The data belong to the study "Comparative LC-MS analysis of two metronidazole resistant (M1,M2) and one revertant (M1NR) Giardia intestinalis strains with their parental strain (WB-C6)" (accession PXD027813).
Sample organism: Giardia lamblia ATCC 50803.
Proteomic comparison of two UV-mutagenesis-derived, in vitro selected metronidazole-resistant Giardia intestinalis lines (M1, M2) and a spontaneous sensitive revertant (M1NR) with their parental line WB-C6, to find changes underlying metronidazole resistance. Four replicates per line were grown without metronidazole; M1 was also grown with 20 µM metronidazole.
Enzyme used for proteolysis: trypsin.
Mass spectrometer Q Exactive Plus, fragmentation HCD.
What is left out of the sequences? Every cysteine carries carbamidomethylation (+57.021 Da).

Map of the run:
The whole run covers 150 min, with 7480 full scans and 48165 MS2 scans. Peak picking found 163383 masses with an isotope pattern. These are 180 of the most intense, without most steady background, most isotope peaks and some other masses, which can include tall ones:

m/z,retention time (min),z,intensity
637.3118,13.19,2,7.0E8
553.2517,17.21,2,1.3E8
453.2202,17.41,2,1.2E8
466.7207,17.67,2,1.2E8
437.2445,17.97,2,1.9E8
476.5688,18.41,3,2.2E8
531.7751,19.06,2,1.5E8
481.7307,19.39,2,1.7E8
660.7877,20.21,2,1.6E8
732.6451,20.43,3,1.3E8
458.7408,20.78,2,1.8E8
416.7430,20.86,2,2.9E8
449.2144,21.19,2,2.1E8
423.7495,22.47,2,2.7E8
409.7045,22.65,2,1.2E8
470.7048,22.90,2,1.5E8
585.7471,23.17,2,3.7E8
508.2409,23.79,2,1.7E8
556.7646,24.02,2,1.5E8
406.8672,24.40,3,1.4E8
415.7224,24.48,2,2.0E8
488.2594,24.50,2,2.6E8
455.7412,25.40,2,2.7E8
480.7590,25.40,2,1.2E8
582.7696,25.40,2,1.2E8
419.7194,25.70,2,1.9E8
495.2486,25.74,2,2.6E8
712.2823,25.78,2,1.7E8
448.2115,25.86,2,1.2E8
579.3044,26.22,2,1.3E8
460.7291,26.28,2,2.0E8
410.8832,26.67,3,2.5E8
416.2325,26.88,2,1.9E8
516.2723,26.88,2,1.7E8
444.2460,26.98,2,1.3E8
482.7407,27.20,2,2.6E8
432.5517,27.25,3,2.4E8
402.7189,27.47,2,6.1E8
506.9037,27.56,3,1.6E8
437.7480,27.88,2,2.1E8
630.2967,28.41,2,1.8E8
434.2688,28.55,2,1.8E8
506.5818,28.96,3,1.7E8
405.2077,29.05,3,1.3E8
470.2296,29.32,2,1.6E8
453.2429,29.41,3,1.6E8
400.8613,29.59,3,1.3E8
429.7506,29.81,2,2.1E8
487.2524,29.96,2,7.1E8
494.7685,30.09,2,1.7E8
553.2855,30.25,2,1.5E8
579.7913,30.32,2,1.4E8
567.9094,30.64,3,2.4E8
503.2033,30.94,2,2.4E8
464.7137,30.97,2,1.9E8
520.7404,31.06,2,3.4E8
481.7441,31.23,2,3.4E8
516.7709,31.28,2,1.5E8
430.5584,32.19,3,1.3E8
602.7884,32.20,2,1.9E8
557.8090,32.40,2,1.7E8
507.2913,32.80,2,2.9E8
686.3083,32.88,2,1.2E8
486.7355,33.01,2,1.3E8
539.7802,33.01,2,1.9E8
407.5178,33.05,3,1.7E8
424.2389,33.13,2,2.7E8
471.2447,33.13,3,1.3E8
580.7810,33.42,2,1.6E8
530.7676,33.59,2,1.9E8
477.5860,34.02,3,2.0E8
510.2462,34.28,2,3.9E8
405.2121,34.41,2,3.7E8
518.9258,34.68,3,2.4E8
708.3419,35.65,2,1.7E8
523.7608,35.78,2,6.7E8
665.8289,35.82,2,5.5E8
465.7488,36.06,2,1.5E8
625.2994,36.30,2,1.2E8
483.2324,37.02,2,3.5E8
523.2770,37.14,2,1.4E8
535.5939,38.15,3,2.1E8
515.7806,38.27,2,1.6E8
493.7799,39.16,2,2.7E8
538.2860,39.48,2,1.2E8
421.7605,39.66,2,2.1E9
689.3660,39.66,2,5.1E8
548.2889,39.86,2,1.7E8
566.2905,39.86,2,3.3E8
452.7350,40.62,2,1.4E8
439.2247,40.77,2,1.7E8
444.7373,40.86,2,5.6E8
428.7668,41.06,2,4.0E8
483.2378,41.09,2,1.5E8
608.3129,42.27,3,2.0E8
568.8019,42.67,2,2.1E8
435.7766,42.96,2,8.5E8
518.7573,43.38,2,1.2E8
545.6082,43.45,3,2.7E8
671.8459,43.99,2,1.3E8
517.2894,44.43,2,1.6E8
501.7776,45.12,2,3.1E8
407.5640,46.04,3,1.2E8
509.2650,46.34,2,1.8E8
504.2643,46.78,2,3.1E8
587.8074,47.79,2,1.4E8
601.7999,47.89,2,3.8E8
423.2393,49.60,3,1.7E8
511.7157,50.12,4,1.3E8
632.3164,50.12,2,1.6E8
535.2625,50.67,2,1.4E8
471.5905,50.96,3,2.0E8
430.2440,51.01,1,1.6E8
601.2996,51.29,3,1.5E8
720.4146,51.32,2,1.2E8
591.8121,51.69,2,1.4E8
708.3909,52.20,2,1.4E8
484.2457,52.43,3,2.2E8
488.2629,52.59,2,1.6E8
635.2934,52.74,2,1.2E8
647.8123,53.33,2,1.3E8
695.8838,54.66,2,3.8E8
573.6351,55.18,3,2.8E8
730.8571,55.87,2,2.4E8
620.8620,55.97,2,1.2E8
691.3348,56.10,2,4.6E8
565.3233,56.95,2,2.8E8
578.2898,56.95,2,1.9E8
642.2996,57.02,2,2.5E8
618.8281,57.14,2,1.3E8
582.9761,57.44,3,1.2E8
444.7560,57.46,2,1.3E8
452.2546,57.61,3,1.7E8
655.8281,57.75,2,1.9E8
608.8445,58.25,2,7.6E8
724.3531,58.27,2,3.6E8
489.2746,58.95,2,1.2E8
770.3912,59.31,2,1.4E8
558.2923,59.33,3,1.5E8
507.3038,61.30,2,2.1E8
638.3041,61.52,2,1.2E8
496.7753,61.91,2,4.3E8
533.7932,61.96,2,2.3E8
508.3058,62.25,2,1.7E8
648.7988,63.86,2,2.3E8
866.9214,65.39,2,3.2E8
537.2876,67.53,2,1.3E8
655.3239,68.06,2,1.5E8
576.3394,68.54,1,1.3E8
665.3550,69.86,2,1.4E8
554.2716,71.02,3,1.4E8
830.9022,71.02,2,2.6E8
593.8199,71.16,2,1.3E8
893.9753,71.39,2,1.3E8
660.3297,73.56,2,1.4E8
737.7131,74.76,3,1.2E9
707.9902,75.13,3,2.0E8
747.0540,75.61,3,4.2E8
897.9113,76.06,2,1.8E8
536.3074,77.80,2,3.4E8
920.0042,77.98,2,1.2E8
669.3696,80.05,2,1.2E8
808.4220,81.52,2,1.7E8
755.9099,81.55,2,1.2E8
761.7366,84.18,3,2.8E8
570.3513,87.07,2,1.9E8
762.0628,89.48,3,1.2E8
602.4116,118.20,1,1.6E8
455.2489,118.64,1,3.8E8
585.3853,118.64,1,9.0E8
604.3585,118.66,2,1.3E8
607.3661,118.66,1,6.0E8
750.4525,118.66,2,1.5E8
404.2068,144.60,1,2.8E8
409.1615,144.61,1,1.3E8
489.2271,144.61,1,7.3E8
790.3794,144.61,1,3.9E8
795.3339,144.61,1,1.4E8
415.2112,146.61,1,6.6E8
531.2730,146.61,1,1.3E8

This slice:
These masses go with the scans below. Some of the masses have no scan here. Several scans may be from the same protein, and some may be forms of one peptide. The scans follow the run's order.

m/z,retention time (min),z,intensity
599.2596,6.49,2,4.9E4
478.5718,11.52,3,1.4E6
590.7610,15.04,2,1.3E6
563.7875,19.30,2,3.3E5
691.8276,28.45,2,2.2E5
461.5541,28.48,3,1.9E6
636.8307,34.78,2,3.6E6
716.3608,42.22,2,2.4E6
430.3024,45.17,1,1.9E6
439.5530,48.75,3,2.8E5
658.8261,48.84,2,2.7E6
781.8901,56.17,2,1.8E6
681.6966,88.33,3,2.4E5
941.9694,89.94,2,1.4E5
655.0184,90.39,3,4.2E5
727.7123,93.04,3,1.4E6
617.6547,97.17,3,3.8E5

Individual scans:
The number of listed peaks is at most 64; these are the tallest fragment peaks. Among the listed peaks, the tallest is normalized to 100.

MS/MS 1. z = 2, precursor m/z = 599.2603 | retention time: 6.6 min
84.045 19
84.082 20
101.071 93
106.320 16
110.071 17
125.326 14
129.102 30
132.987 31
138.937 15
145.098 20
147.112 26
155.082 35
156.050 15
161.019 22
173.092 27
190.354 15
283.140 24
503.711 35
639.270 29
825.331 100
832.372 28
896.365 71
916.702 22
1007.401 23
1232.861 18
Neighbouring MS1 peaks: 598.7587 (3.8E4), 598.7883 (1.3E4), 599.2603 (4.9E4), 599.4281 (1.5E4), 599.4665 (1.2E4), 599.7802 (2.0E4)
Labelled peaks:
- y7, 825.33
- Q immonium, 101.07
- y8, 896.37
- y9-H2O++, 503.71
- b2-H2O, 155.08
- y1-H2O, 129.10
- y5, 639.27
- y8-CH4SO, 832.37
- b2, 173.09
- y1, 147.11
- b3-H2O, 283.14
- y9-NH3, 1007.40
- K-NH3 immonium, 84.08
- a2, 145.10
- E-H2O immonium, 84.05
Potential peptides:
1. ATQAGEEDM[+15.9949]TK as its M+1 isotope (0.99)
From: Ankyrin repeat protein 1 (GL50803_0016915, A8B9H3)

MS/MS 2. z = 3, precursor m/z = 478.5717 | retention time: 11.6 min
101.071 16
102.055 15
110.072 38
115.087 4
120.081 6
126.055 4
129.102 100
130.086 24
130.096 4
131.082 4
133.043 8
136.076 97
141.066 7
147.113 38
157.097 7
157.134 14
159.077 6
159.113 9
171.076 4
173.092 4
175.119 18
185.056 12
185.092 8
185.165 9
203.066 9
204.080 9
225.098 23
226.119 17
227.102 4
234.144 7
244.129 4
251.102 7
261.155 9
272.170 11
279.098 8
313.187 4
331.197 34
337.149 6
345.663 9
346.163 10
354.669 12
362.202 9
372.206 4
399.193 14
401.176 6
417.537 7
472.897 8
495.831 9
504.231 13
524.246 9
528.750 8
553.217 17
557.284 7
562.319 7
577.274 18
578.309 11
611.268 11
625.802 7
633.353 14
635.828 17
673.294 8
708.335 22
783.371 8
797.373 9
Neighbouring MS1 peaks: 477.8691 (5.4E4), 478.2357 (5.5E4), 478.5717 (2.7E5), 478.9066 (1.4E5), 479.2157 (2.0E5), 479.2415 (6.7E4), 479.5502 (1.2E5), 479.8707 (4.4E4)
Labelled peaks:
- y1-H2O, 129.10
- Y immonium, 136.08
- y1, 147.11
- H immonium, 110.07
- y1-NH3, 130.09
- y11++, 635.83
- Q immonium, 101.07
- E immonium, 102.06
- y6, 633.35
- y10++, 578.31
- y2, 261.16
- y3, 362.20
- b2, 279.10
- b5, 673.29
- precursor-NH3+++, 472.90
- a2, 251.10
- y5, 562.32
- b6++, 401.18
- b5++, 337.15
- y2-NH3, 244.13
- y3-NH3++, 173.09
- y7-H2O++, 372.21
- y2++, 131.08
Potential peptides:
1. YDKEHQASLTNK (0.99)
From: Ankyrin repeat protein 1 (GL50803_0016915, A8B9H3)

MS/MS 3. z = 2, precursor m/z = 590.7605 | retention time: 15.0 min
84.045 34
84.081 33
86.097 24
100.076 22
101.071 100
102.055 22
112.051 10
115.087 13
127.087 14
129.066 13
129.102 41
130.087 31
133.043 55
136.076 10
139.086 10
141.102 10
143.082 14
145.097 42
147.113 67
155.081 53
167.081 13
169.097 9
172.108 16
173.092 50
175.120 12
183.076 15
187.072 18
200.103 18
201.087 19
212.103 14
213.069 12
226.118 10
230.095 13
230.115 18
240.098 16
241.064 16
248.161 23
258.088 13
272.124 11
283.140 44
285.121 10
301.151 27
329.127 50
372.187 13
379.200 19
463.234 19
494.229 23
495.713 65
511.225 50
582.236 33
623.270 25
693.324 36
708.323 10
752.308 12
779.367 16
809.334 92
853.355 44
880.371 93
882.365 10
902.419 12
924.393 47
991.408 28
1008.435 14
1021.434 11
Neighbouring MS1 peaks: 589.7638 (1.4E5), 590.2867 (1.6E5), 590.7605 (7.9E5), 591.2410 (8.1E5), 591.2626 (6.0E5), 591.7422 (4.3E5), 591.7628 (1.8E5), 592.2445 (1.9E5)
Labelled peaks:
- Q immonium, 101.07
- y8, 880.37
- y7, 809.33
- y1, 147.11
- y9-H2O++, 495.71
- b2-H2O, 155.08
- b2, 173.09
- b3-H2O, 283.14
- a2, 145.10
- y1-H2O, 129.10
- E-H2O immonium, 84.05
- K-NH3 immonium, 84.08
- y1-NH3, 130.09
- y9-NH3, 991.41
- b3, 301.15
- y5, 623.27
- y2, 248.16
- y4, 494.23
- E immonium, 102.06
- y3, 379.20
- GE internal, 187.07
- TQ internal, 230.12
- QA internal, 200.10
- QA-CO internal, 172.11
- y9, 1008.44
- TQ-H2O internal, 212.10
- AG internal, 129.07
- b4, 372.19
- y6, 752.31
Potential peptides:
1. ATQAGEEDMTK (0.99)
From: Ankyrin repeat protein 1 (GL50803_0016915, A8B9H3)
Probable second peptide in the scan: CPACTEGCVK (2+), giving b2 258.09, b3 329.13, y4 463.23, y6 693.32, y7 853.36, y8 924.39

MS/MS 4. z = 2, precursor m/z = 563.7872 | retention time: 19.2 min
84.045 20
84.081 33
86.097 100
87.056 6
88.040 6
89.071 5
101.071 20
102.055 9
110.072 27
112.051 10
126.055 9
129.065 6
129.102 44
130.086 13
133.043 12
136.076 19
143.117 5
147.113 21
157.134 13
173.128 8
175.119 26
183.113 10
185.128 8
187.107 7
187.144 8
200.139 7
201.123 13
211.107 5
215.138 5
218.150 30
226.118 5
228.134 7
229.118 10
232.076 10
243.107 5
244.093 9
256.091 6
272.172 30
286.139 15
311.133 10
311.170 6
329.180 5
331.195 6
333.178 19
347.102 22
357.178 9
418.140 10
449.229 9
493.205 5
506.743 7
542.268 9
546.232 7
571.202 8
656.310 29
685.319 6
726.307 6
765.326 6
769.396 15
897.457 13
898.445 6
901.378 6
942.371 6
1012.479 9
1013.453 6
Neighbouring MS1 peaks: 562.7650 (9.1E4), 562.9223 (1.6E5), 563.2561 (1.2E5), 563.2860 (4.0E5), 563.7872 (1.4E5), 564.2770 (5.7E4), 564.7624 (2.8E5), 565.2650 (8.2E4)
Labelled peaks: -
Potential peptides: no reliable match

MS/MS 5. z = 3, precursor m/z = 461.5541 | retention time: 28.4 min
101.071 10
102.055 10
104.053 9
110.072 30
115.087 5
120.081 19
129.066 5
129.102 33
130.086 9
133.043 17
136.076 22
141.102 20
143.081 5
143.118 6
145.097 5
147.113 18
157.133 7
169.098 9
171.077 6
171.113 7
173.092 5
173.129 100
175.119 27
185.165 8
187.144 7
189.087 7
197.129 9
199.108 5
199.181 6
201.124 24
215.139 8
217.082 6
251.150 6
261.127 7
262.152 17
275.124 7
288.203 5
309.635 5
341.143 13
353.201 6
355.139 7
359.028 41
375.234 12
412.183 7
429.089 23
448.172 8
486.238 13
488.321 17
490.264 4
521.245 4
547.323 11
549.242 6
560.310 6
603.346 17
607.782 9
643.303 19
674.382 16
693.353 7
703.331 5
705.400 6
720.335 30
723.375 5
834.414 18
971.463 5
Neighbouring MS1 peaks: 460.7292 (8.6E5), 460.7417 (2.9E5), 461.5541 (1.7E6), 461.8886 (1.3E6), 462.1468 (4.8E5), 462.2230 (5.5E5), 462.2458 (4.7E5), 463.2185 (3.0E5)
Labelled peaks:
- H immonium, 110.07
- y1, 175.12
- a2, 141.10
- y11++, 643.30
- y7, 834.41
- y5, 603.35
- C(cam) immonium, 133.04
- y4, 488.32
- y2, 262.15
- y6, 674.38
- y8++, 486.24
- y3, 375.23
- E immonium, 102.06
- b2, 169.10
- y10++, 607.78
- b8++, 448.17
- b5++, 275.12
- b6++, 355.14
- b4, 412.18
- b5, 549.24
- y8, 971.46
- a5, 521.25
Potential peptides:
1. PANEHCADLISR (0.99)
From: Uncharacterized protein (GL50803_008348, A8BNP4)

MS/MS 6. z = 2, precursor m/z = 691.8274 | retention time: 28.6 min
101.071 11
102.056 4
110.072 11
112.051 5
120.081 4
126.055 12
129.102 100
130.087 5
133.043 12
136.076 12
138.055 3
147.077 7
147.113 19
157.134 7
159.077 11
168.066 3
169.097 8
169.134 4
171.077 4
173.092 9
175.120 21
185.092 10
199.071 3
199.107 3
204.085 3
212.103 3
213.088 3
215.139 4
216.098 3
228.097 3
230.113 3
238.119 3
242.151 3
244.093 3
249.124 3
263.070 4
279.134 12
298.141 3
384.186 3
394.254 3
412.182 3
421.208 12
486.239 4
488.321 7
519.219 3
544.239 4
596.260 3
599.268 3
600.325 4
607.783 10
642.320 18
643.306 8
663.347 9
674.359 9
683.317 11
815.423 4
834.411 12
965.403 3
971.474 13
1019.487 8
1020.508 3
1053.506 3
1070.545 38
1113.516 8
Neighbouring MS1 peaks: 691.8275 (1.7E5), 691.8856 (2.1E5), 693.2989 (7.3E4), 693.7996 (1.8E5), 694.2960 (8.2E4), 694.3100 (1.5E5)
Same neutral mass as scan 5, in a different charge state and at about the same time. The peaks in common include that scan's b4, y1, y4, y7, y8, y8++, y10++ and y11++.
Labelled peaks:
- y1, 175.12
- y8, 971.47
- C(cam) immonium, 133.04
- y7, 834.41
- H immonium, 110.07
- precursor-NH3++, 683.32
- y10++, 607.78
- y11++, 643.31
- b2, 169.10
- y4, 488.32
- y8++, 486.24
- E immonium, 102.06
- y10-NH3++, 599.27
- a4, 384.19
- b4, 412.18
- b11-NH3++, 596.26
Potential peptides:
1. PANEHCADLISR (0.99)
From: Uncharacterized protein (GL50803_008348, A8BNP4)

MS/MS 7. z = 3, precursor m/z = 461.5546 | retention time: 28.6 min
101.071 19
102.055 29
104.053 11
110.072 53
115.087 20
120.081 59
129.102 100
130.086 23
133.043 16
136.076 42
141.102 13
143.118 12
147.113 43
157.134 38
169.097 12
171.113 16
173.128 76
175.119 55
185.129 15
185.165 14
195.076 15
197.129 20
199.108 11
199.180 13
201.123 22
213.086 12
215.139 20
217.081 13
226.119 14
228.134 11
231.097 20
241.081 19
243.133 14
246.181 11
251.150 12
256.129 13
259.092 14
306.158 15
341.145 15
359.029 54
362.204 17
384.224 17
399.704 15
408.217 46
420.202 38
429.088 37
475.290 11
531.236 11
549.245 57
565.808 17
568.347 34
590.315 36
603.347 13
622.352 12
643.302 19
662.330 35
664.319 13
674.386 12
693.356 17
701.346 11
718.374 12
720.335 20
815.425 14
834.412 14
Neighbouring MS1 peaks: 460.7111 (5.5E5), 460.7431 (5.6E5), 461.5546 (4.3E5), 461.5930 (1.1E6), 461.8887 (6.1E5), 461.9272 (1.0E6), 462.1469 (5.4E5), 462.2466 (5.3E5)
The same precursor as scan 5 and at about the same time. Shared peaks include that scan's b2, b5, y1, y5, y6, y7 and y11++.
Labelled peaks:
- b5, 549.25
- y1, 175.12
- H immonium, 110.07
- E immonium, 102.06
- y11++, 643.30
- C(cam) immonium, 133.04
- y7, 834.41
- y5, 603.35
- a2, 141.10
- b2, 169.10
- y6, 674.39
- b5-H2O, 531.24
Potential peptides:
1. PANEHCADLISR (0.99)
From: Uncharacterized protein (GL50803_008348, A8BNP4)

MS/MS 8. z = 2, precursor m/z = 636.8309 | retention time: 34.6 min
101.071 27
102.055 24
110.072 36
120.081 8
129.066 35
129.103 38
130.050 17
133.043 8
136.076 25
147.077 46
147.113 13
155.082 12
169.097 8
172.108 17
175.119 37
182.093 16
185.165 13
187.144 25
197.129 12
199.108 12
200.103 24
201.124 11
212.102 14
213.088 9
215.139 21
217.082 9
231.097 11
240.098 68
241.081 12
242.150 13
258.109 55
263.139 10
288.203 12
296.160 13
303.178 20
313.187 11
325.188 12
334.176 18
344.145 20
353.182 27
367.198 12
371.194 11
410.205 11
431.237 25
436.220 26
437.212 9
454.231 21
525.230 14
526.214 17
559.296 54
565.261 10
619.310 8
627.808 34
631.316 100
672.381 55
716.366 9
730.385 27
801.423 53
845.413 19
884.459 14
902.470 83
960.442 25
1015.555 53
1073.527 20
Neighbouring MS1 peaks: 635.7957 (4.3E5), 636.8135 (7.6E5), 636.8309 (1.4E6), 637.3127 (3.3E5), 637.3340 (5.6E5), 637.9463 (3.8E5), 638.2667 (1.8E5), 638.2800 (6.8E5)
Labelled peaks:
- y7, 902.47
- b2-H2O, 240.10
- b2, 258.11
- y5, 672.38
- y4, 559.30
- y6, 801.42
- y8, 1015.56
- y1, 175.12
- b3-H2O, 353.18
- Q immonium, 101.07
- LT-CO internal, 187.14
- y3, 431.24
- a1, 102.06
- LT internal, 215.14
- b4-H2O, 454.23
- y2, 303.18
- y7-H2O, 884.46
- QL internal, 242.15
- b2-NH3, 241.08
- LT-H2O internal, 197.13
- b3, 371.19
- TE internal, 231.10
- TE-H2O internal, 213.09
Potential peptides:
1. EQLTEIQQQR (0.65)
2. EQLTELQQQR (0.30)
From: Ankyrin repeat protein 1 (GL50803_0016915, A8B9H3)
Probable second peptide in the scan: QALDDVPNSSAR (2+), giving b2 200.10, b3 313.19, y6 631.32, y7 730.39, y8 845.41, y9 960.44, y10 1073.53

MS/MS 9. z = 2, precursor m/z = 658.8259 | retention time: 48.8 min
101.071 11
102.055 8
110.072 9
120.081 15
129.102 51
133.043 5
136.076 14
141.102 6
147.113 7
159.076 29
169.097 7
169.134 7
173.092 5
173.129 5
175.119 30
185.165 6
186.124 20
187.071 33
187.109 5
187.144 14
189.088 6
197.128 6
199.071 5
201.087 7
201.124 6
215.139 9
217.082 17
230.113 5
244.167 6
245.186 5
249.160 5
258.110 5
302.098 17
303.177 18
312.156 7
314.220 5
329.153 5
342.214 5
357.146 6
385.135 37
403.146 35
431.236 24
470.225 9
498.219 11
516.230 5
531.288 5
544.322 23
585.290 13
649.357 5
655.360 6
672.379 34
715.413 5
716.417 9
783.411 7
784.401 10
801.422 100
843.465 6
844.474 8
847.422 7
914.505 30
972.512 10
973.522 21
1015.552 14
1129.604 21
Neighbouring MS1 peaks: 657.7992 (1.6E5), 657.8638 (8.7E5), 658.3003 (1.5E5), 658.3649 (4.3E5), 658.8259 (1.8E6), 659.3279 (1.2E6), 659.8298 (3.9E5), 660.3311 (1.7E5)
Labelled peaks:
- y6, 801.42
- b4-H2O, 385.14
- b4, 403.15
- y5, 672.38
- b2, 187.07
- y7, 914.51
- y1, 175.12
- a2, 159.08
- y3, 431.24
- y4, 544.32
- y2, 303.18
- DT internal, 217.08
- b3, 302.10
- TI-CO internal, 187.14
- y8, 1015.55
- b5-H2O, 498.22
- Q immonium, 101.07
- y6-NH3, 784.40
- TI internal, 215.14
- E immonium, 102.06
- y6-H2O, 783.41
- DT-CO internal, 189.09
- TI-H2O internal, 197.13
- EQ-CO internal, 230.11
- DT-H2O internal, 199.07
- b5, 516.23
- EQ internal, 258.11
Potential peptides:
1. DADTIEQLQQR (0.99)
From: Ankyrin repeat protein 1 (GL50803_0016915, A8B9H3)
Probable second peptide in the scan: GKGVEQALENIR (2+), giving b2 186.12, b4 342.21, y4 531.29, y6 715.41, y7 843.47, y8 972.51

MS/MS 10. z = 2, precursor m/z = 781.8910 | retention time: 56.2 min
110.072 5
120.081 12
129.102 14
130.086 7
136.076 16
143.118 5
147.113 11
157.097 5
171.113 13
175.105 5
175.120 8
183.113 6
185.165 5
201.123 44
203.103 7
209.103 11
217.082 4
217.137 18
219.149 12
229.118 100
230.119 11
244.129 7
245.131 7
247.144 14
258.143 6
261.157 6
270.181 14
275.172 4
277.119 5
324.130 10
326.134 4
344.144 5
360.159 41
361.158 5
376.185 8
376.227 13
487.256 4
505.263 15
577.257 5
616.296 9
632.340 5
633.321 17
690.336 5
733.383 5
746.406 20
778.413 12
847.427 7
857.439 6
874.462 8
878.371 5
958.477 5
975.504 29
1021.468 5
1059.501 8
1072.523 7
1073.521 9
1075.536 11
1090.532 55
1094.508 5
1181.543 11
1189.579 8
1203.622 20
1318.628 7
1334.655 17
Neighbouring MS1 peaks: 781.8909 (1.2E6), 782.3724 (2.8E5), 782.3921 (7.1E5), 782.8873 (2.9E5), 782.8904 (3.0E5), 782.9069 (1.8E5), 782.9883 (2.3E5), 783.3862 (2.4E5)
Labelled peaks:
- b2, 229.12
- y9, 1090.53
- a2, 201.12
- b3, 360.16
- y8, 975.50
- y10, 1203.62
- y6, 746.41
- ML-CO internal, 217.14
- y11, 1334.66
- y5, 633.32
- y4, 505.26
- y1-H2O, 129.10
- y1, 147.11
- y5-NH3, 616.30
- y9-NH3, 1073.52
- y7, 874.46
- y1-NH3, 130.09
- y9-H2O, 1072.52
- ML internal, 245.13
- y2-NH3, 258.14
- y7-NH3, 857.44
- y8-NH3, 958.48
- y2, 275.17
- y4-H2O, 487.26
- DT internal, 217.08
Potential peptides:
1. VEMLDTQLQETQK (0.99)
From: Ankyrin repeat protein 1 (GL50803_0016915, A8B9H3)

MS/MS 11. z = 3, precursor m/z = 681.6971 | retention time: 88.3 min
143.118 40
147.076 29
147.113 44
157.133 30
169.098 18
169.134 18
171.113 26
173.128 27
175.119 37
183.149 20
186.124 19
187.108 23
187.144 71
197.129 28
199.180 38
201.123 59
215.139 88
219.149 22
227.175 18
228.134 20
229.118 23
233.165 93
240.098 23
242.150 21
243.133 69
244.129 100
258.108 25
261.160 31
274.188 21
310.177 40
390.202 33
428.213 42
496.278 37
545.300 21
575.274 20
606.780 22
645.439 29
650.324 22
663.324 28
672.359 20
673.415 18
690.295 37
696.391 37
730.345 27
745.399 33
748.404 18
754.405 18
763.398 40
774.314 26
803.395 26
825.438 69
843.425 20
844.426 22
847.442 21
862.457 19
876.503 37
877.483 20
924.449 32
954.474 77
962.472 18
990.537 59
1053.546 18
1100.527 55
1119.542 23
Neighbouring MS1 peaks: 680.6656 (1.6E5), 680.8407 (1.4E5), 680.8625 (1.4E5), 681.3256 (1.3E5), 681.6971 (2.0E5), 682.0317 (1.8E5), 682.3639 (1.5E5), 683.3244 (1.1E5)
Labelled peaks:
- y8, 954.47
- y7, 825.44
- b9, 990.54
- y1, 147.11
- y2, 310.18
- a2, 143.12
- b7, 763.40
- y4, 496.28
- y6, 696.39
- b8, 876.50
- b7-H2O, 745.40
- y2-NH3++, 147.08
- b2, 171.11
- b6, 650.32
- b10++, 545.30
- y9, 1053.55
Potential peptides:
1. AVLNHDLLNVEESLSVYK (0.99)
From: Ankyrin repeat protein 1 (GL50803_0016915, A8B9H3)

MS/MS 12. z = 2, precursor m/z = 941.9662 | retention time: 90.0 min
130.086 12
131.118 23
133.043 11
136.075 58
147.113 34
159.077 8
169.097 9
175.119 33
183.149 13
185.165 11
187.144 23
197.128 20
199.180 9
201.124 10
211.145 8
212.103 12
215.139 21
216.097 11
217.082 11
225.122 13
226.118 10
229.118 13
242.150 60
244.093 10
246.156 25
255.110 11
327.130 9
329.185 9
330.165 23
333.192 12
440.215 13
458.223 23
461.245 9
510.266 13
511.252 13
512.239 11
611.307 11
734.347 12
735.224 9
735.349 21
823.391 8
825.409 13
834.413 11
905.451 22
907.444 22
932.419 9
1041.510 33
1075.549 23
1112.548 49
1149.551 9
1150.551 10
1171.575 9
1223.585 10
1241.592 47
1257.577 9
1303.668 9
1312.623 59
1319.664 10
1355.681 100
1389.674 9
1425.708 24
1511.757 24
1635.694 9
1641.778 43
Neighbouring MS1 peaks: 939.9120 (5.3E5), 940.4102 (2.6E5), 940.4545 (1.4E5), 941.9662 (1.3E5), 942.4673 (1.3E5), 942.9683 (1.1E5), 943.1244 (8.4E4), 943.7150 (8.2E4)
Labelled peaks:
- b2, 242.15
- y12, 1312.62
- Y immonium, 136.08
- y10, 1112.55
- y11, 1241.59
- y15, 1641.78
- y1, 147.11
- y9, 1041.51
- y13, 1425.71
- TI-CO internal, 187.14
- b4, 458.22
- SEL internal, 330.17
- TI internal, 215.14
- TI-H2O internal, 197.13
- b2-NH3, 225.12
- b8-NH3, 825.41
- b4-H2O, 440.22
- y1-NH3, 130.09
- SE internal, 217.08
- QS internal, 216.10
- y5, 611.31
- y2-NH3, 201.12
- y11-H2O, 1223.59
- b3, 329.19
Potential peptides:
1. LQSELAEATDTIETYAK (0.99)
From: Uncharacterized protein (GL50803_0017189, A8B2M2)

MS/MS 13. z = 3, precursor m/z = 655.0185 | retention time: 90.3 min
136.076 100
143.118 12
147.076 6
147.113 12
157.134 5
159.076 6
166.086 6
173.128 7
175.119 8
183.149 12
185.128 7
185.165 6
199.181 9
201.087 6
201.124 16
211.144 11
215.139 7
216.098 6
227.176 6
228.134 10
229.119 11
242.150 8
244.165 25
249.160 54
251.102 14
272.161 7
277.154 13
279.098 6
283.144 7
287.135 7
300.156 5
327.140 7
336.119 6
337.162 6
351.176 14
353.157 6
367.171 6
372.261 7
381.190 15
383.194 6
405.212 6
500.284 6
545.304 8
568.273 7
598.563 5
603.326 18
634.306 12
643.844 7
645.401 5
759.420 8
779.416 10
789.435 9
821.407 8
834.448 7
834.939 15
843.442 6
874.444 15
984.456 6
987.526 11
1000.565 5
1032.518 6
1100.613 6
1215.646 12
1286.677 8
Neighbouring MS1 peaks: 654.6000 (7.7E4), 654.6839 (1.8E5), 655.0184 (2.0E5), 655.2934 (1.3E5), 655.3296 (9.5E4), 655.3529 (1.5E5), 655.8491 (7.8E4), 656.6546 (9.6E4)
Labelled peaks:
- Y immonium, 136.08
- a2, 249.16
- y2, 244.17
- DL-CO internal, 201.12
- y7, 874.44
- y15-NH3++, 834.94
- b2, 277.15
- y10, 1215.65
- y1, 147.11
- y8, 987.53
- DL internal, 229.12
- y14++, 779.42
- LL-CO internal, 199.18
- y11, 1286.68
- y6, 759.42
- LQ internal, 242.15
- y15-H2O++, 834.45
- y11++, 643.84
- SAL internal, 272.16
- y3, 372.26
- QSA internal, 287.14
- AL internal, 185.13
- y9, 1100.61
- QS internal, 216.10
- y15++, 843.44
- SA internal, 159.08
- LL internal, 227.18
- b3, 405.21
- AL-CO internal, 157.13
- LAD internal, 300.16
Potential peptides:
1. YLQSALADLLDQQMKPK as its M+1 isotope (0.99)
From: Ankyrin repeat protein 1 (GL50803_0016915, A8B9H3)

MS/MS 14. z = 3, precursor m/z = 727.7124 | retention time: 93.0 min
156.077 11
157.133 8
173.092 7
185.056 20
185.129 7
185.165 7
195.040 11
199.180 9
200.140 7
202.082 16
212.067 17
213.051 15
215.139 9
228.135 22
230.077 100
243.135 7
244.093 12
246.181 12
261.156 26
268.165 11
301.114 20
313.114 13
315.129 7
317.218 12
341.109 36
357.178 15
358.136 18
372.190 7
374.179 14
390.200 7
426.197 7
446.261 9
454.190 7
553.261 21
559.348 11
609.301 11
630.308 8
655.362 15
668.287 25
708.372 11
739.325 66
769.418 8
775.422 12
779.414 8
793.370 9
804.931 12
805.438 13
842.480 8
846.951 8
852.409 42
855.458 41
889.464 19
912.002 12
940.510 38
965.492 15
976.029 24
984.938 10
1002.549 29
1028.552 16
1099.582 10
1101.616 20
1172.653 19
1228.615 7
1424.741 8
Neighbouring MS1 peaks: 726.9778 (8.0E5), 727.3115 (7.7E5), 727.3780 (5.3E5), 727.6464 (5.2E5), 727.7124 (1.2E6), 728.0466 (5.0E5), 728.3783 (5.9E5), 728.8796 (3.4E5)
Labelled peaks:
- b2, 230.08
- y16++, 855.46
- y18++, 940.51
- b4-NH3, 341.11
- y9, 1002.55
- y19++, 976.03
- LN internal, 228.14
- b3, 301.11
- y10, 1101.62
- y11, 1172.65
- y8, 889.46
- b4, 358.14
- b2-H2O, 212.07
- a2, 202.08
- b2-NH3, 213.05
- y12++, 655.36
- y15++ iso1, 805.44
- y17++, 912.00
- y3, 317.22
- y2, 246.18
- y7, 775.42
- y15++, 804.93
- y5, 559.35
- LT internal, 215.14
- y4, 446.26
- AL-CO internal, 157.13
- y14++, 769.42
- y16-NH3++, 846.95
- y13, 1424.74
- EL internal, 243.14
- TA internal, 173.09
- AL internal, 185.13
- b5-NH3, 454.19
- LN-CO internal, 200.14
Potential peptides:
1. DNAGLTALDHAVLNSELEAVK as its M+1 isotope (0.99)
From: Ankyrin repeat protein 1 (GL50803_0016915, A8B9H3)

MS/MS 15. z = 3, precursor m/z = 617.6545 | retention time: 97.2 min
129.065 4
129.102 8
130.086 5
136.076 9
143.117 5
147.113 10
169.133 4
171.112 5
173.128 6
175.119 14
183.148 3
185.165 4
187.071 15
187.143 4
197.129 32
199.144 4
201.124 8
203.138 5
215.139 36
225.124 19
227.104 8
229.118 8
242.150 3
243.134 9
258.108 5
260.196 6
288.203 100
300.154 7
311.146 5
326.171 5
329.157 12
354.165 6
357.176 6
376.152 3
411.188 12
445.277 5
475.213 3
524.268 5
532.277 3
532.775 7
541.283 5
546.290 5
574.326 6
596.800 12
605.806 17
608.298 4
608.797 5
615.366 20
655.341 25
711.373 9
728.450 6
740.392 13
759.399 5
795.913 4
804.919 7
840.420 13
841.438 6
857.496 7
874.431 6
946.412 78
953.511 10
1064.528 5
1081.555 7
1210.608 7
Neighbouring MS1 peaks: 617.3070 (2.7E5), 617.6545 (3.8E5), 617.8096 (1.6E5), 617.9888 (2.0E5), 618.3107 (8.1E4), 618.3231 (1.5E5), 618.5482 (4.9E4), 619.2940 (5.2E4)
Labelled peaks:
- a2, 215.14
- y11++, 655.34
- b2-H2O, 225.12
- y10++, 605.81
- y7, 840.42
- y13++, 740.39
- y10-H2O++, 596.80
- b4-H2O, 411.19
- y1, 147.11
- y8, 953.51
- b2, 243.13
- y6, 711.37
- y1-H2O, 129.10
- y10, 1210.61
- y14++, 804.92
- LEG internal, 300.15
- y9-NH3++, 532.78
- y9, 1081.56
- y2, 260.20
- y5, 574.33
- b3-H2O, 354.17
- VEQ internal, 357.18
- y9++, 541.28
- y9-NH3, 1064.53
- y4, 445.28
- y1-NH3, 130.09
- b5-H2O, 524.27
- y14-H2O++, 795.91
- y9-H2O++, 532.28
Potential peptides:
1. ELEGLVEQIEHEANLK (0.99)
From: Uncharacterized protein (GL50803_008348, A8BNP4)

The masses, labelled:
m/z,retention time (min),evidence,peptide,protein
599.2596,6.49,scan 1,ATQAGEEDM[+15.9949]TK as its M+1 isotope,Ankyrin repeat protein 1 (A8B9H3)
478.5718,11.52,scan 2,YDKEHQASLTNK,Ankyrin repeat protein 1 (A8B9H3)
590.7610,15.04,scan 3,ATQAGEEDMTK,Ankyrin repeat protein 1 (A8B9H3)
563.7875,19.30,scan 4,unknown,-
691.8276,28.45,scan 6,PANEHCADLISR,Uncharacterized protein (A8BNP4)
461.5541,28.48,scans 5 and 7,PANEHCADLISR,Uncharacterized protein (A8BNP4)
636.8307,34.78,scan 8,EQLTEIQQQR (I or L uncertain),Ankyrin repeat protein 1 (A8B9H3)
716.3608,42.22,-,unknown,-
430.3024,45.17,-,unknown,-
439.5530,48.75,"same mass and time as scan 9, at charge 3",DADTIEQLQQR,Ankyrin repeat protein 1 (A8B9H3)
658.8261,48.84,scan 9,DADTIEQLQQR,Ankyrin repeat protein 1 (A8B9H3)
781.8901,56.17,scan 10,VEMLDTQLQETQK,Ankyrin repeat protein 1 (A8B9H3)
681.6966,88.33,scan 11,AVLNHDLLNVEESLSVYK,Ankyrin repeat protein 1 (A8B9H3)
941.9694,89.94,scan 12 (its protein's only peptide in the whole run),LQSELAEATDTIETYAK,Uncharacterized protein (A8B2M2) (rests on one peptide)
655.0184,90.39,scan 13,YLQSALADLLDQQMKPK as its M+1 isotope,Ankyrin repeat protein 1 (A8B9H3)
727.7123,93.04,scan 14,DNAGLTALDHAVLNSELEAVK as its M+1 isotope,Ankyrin repeat protein 1 (A8B9H3)
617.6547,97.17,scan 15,ELEGLVEQIEHEANLK,Uncharacterized protein (A8BNP4)

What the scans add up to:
- Scans 1, 2, 3, 8, 9, 10, 11, 13 and 14: 8 peptides of Ankyrin repeat protein 1 (GL50803_0016915, A8B9H3). These scans cover residues 12-29, 126-146, 166-193, 243-267, 308-318 and 331-340 of its 768 residues.
- Scans 5, 6, 7 and 15: 2 peptides of Uncharacterized protein (GL50803_008348, A8BNP4). These scans cover residues 2-13 and 158-173 of its 198 residues.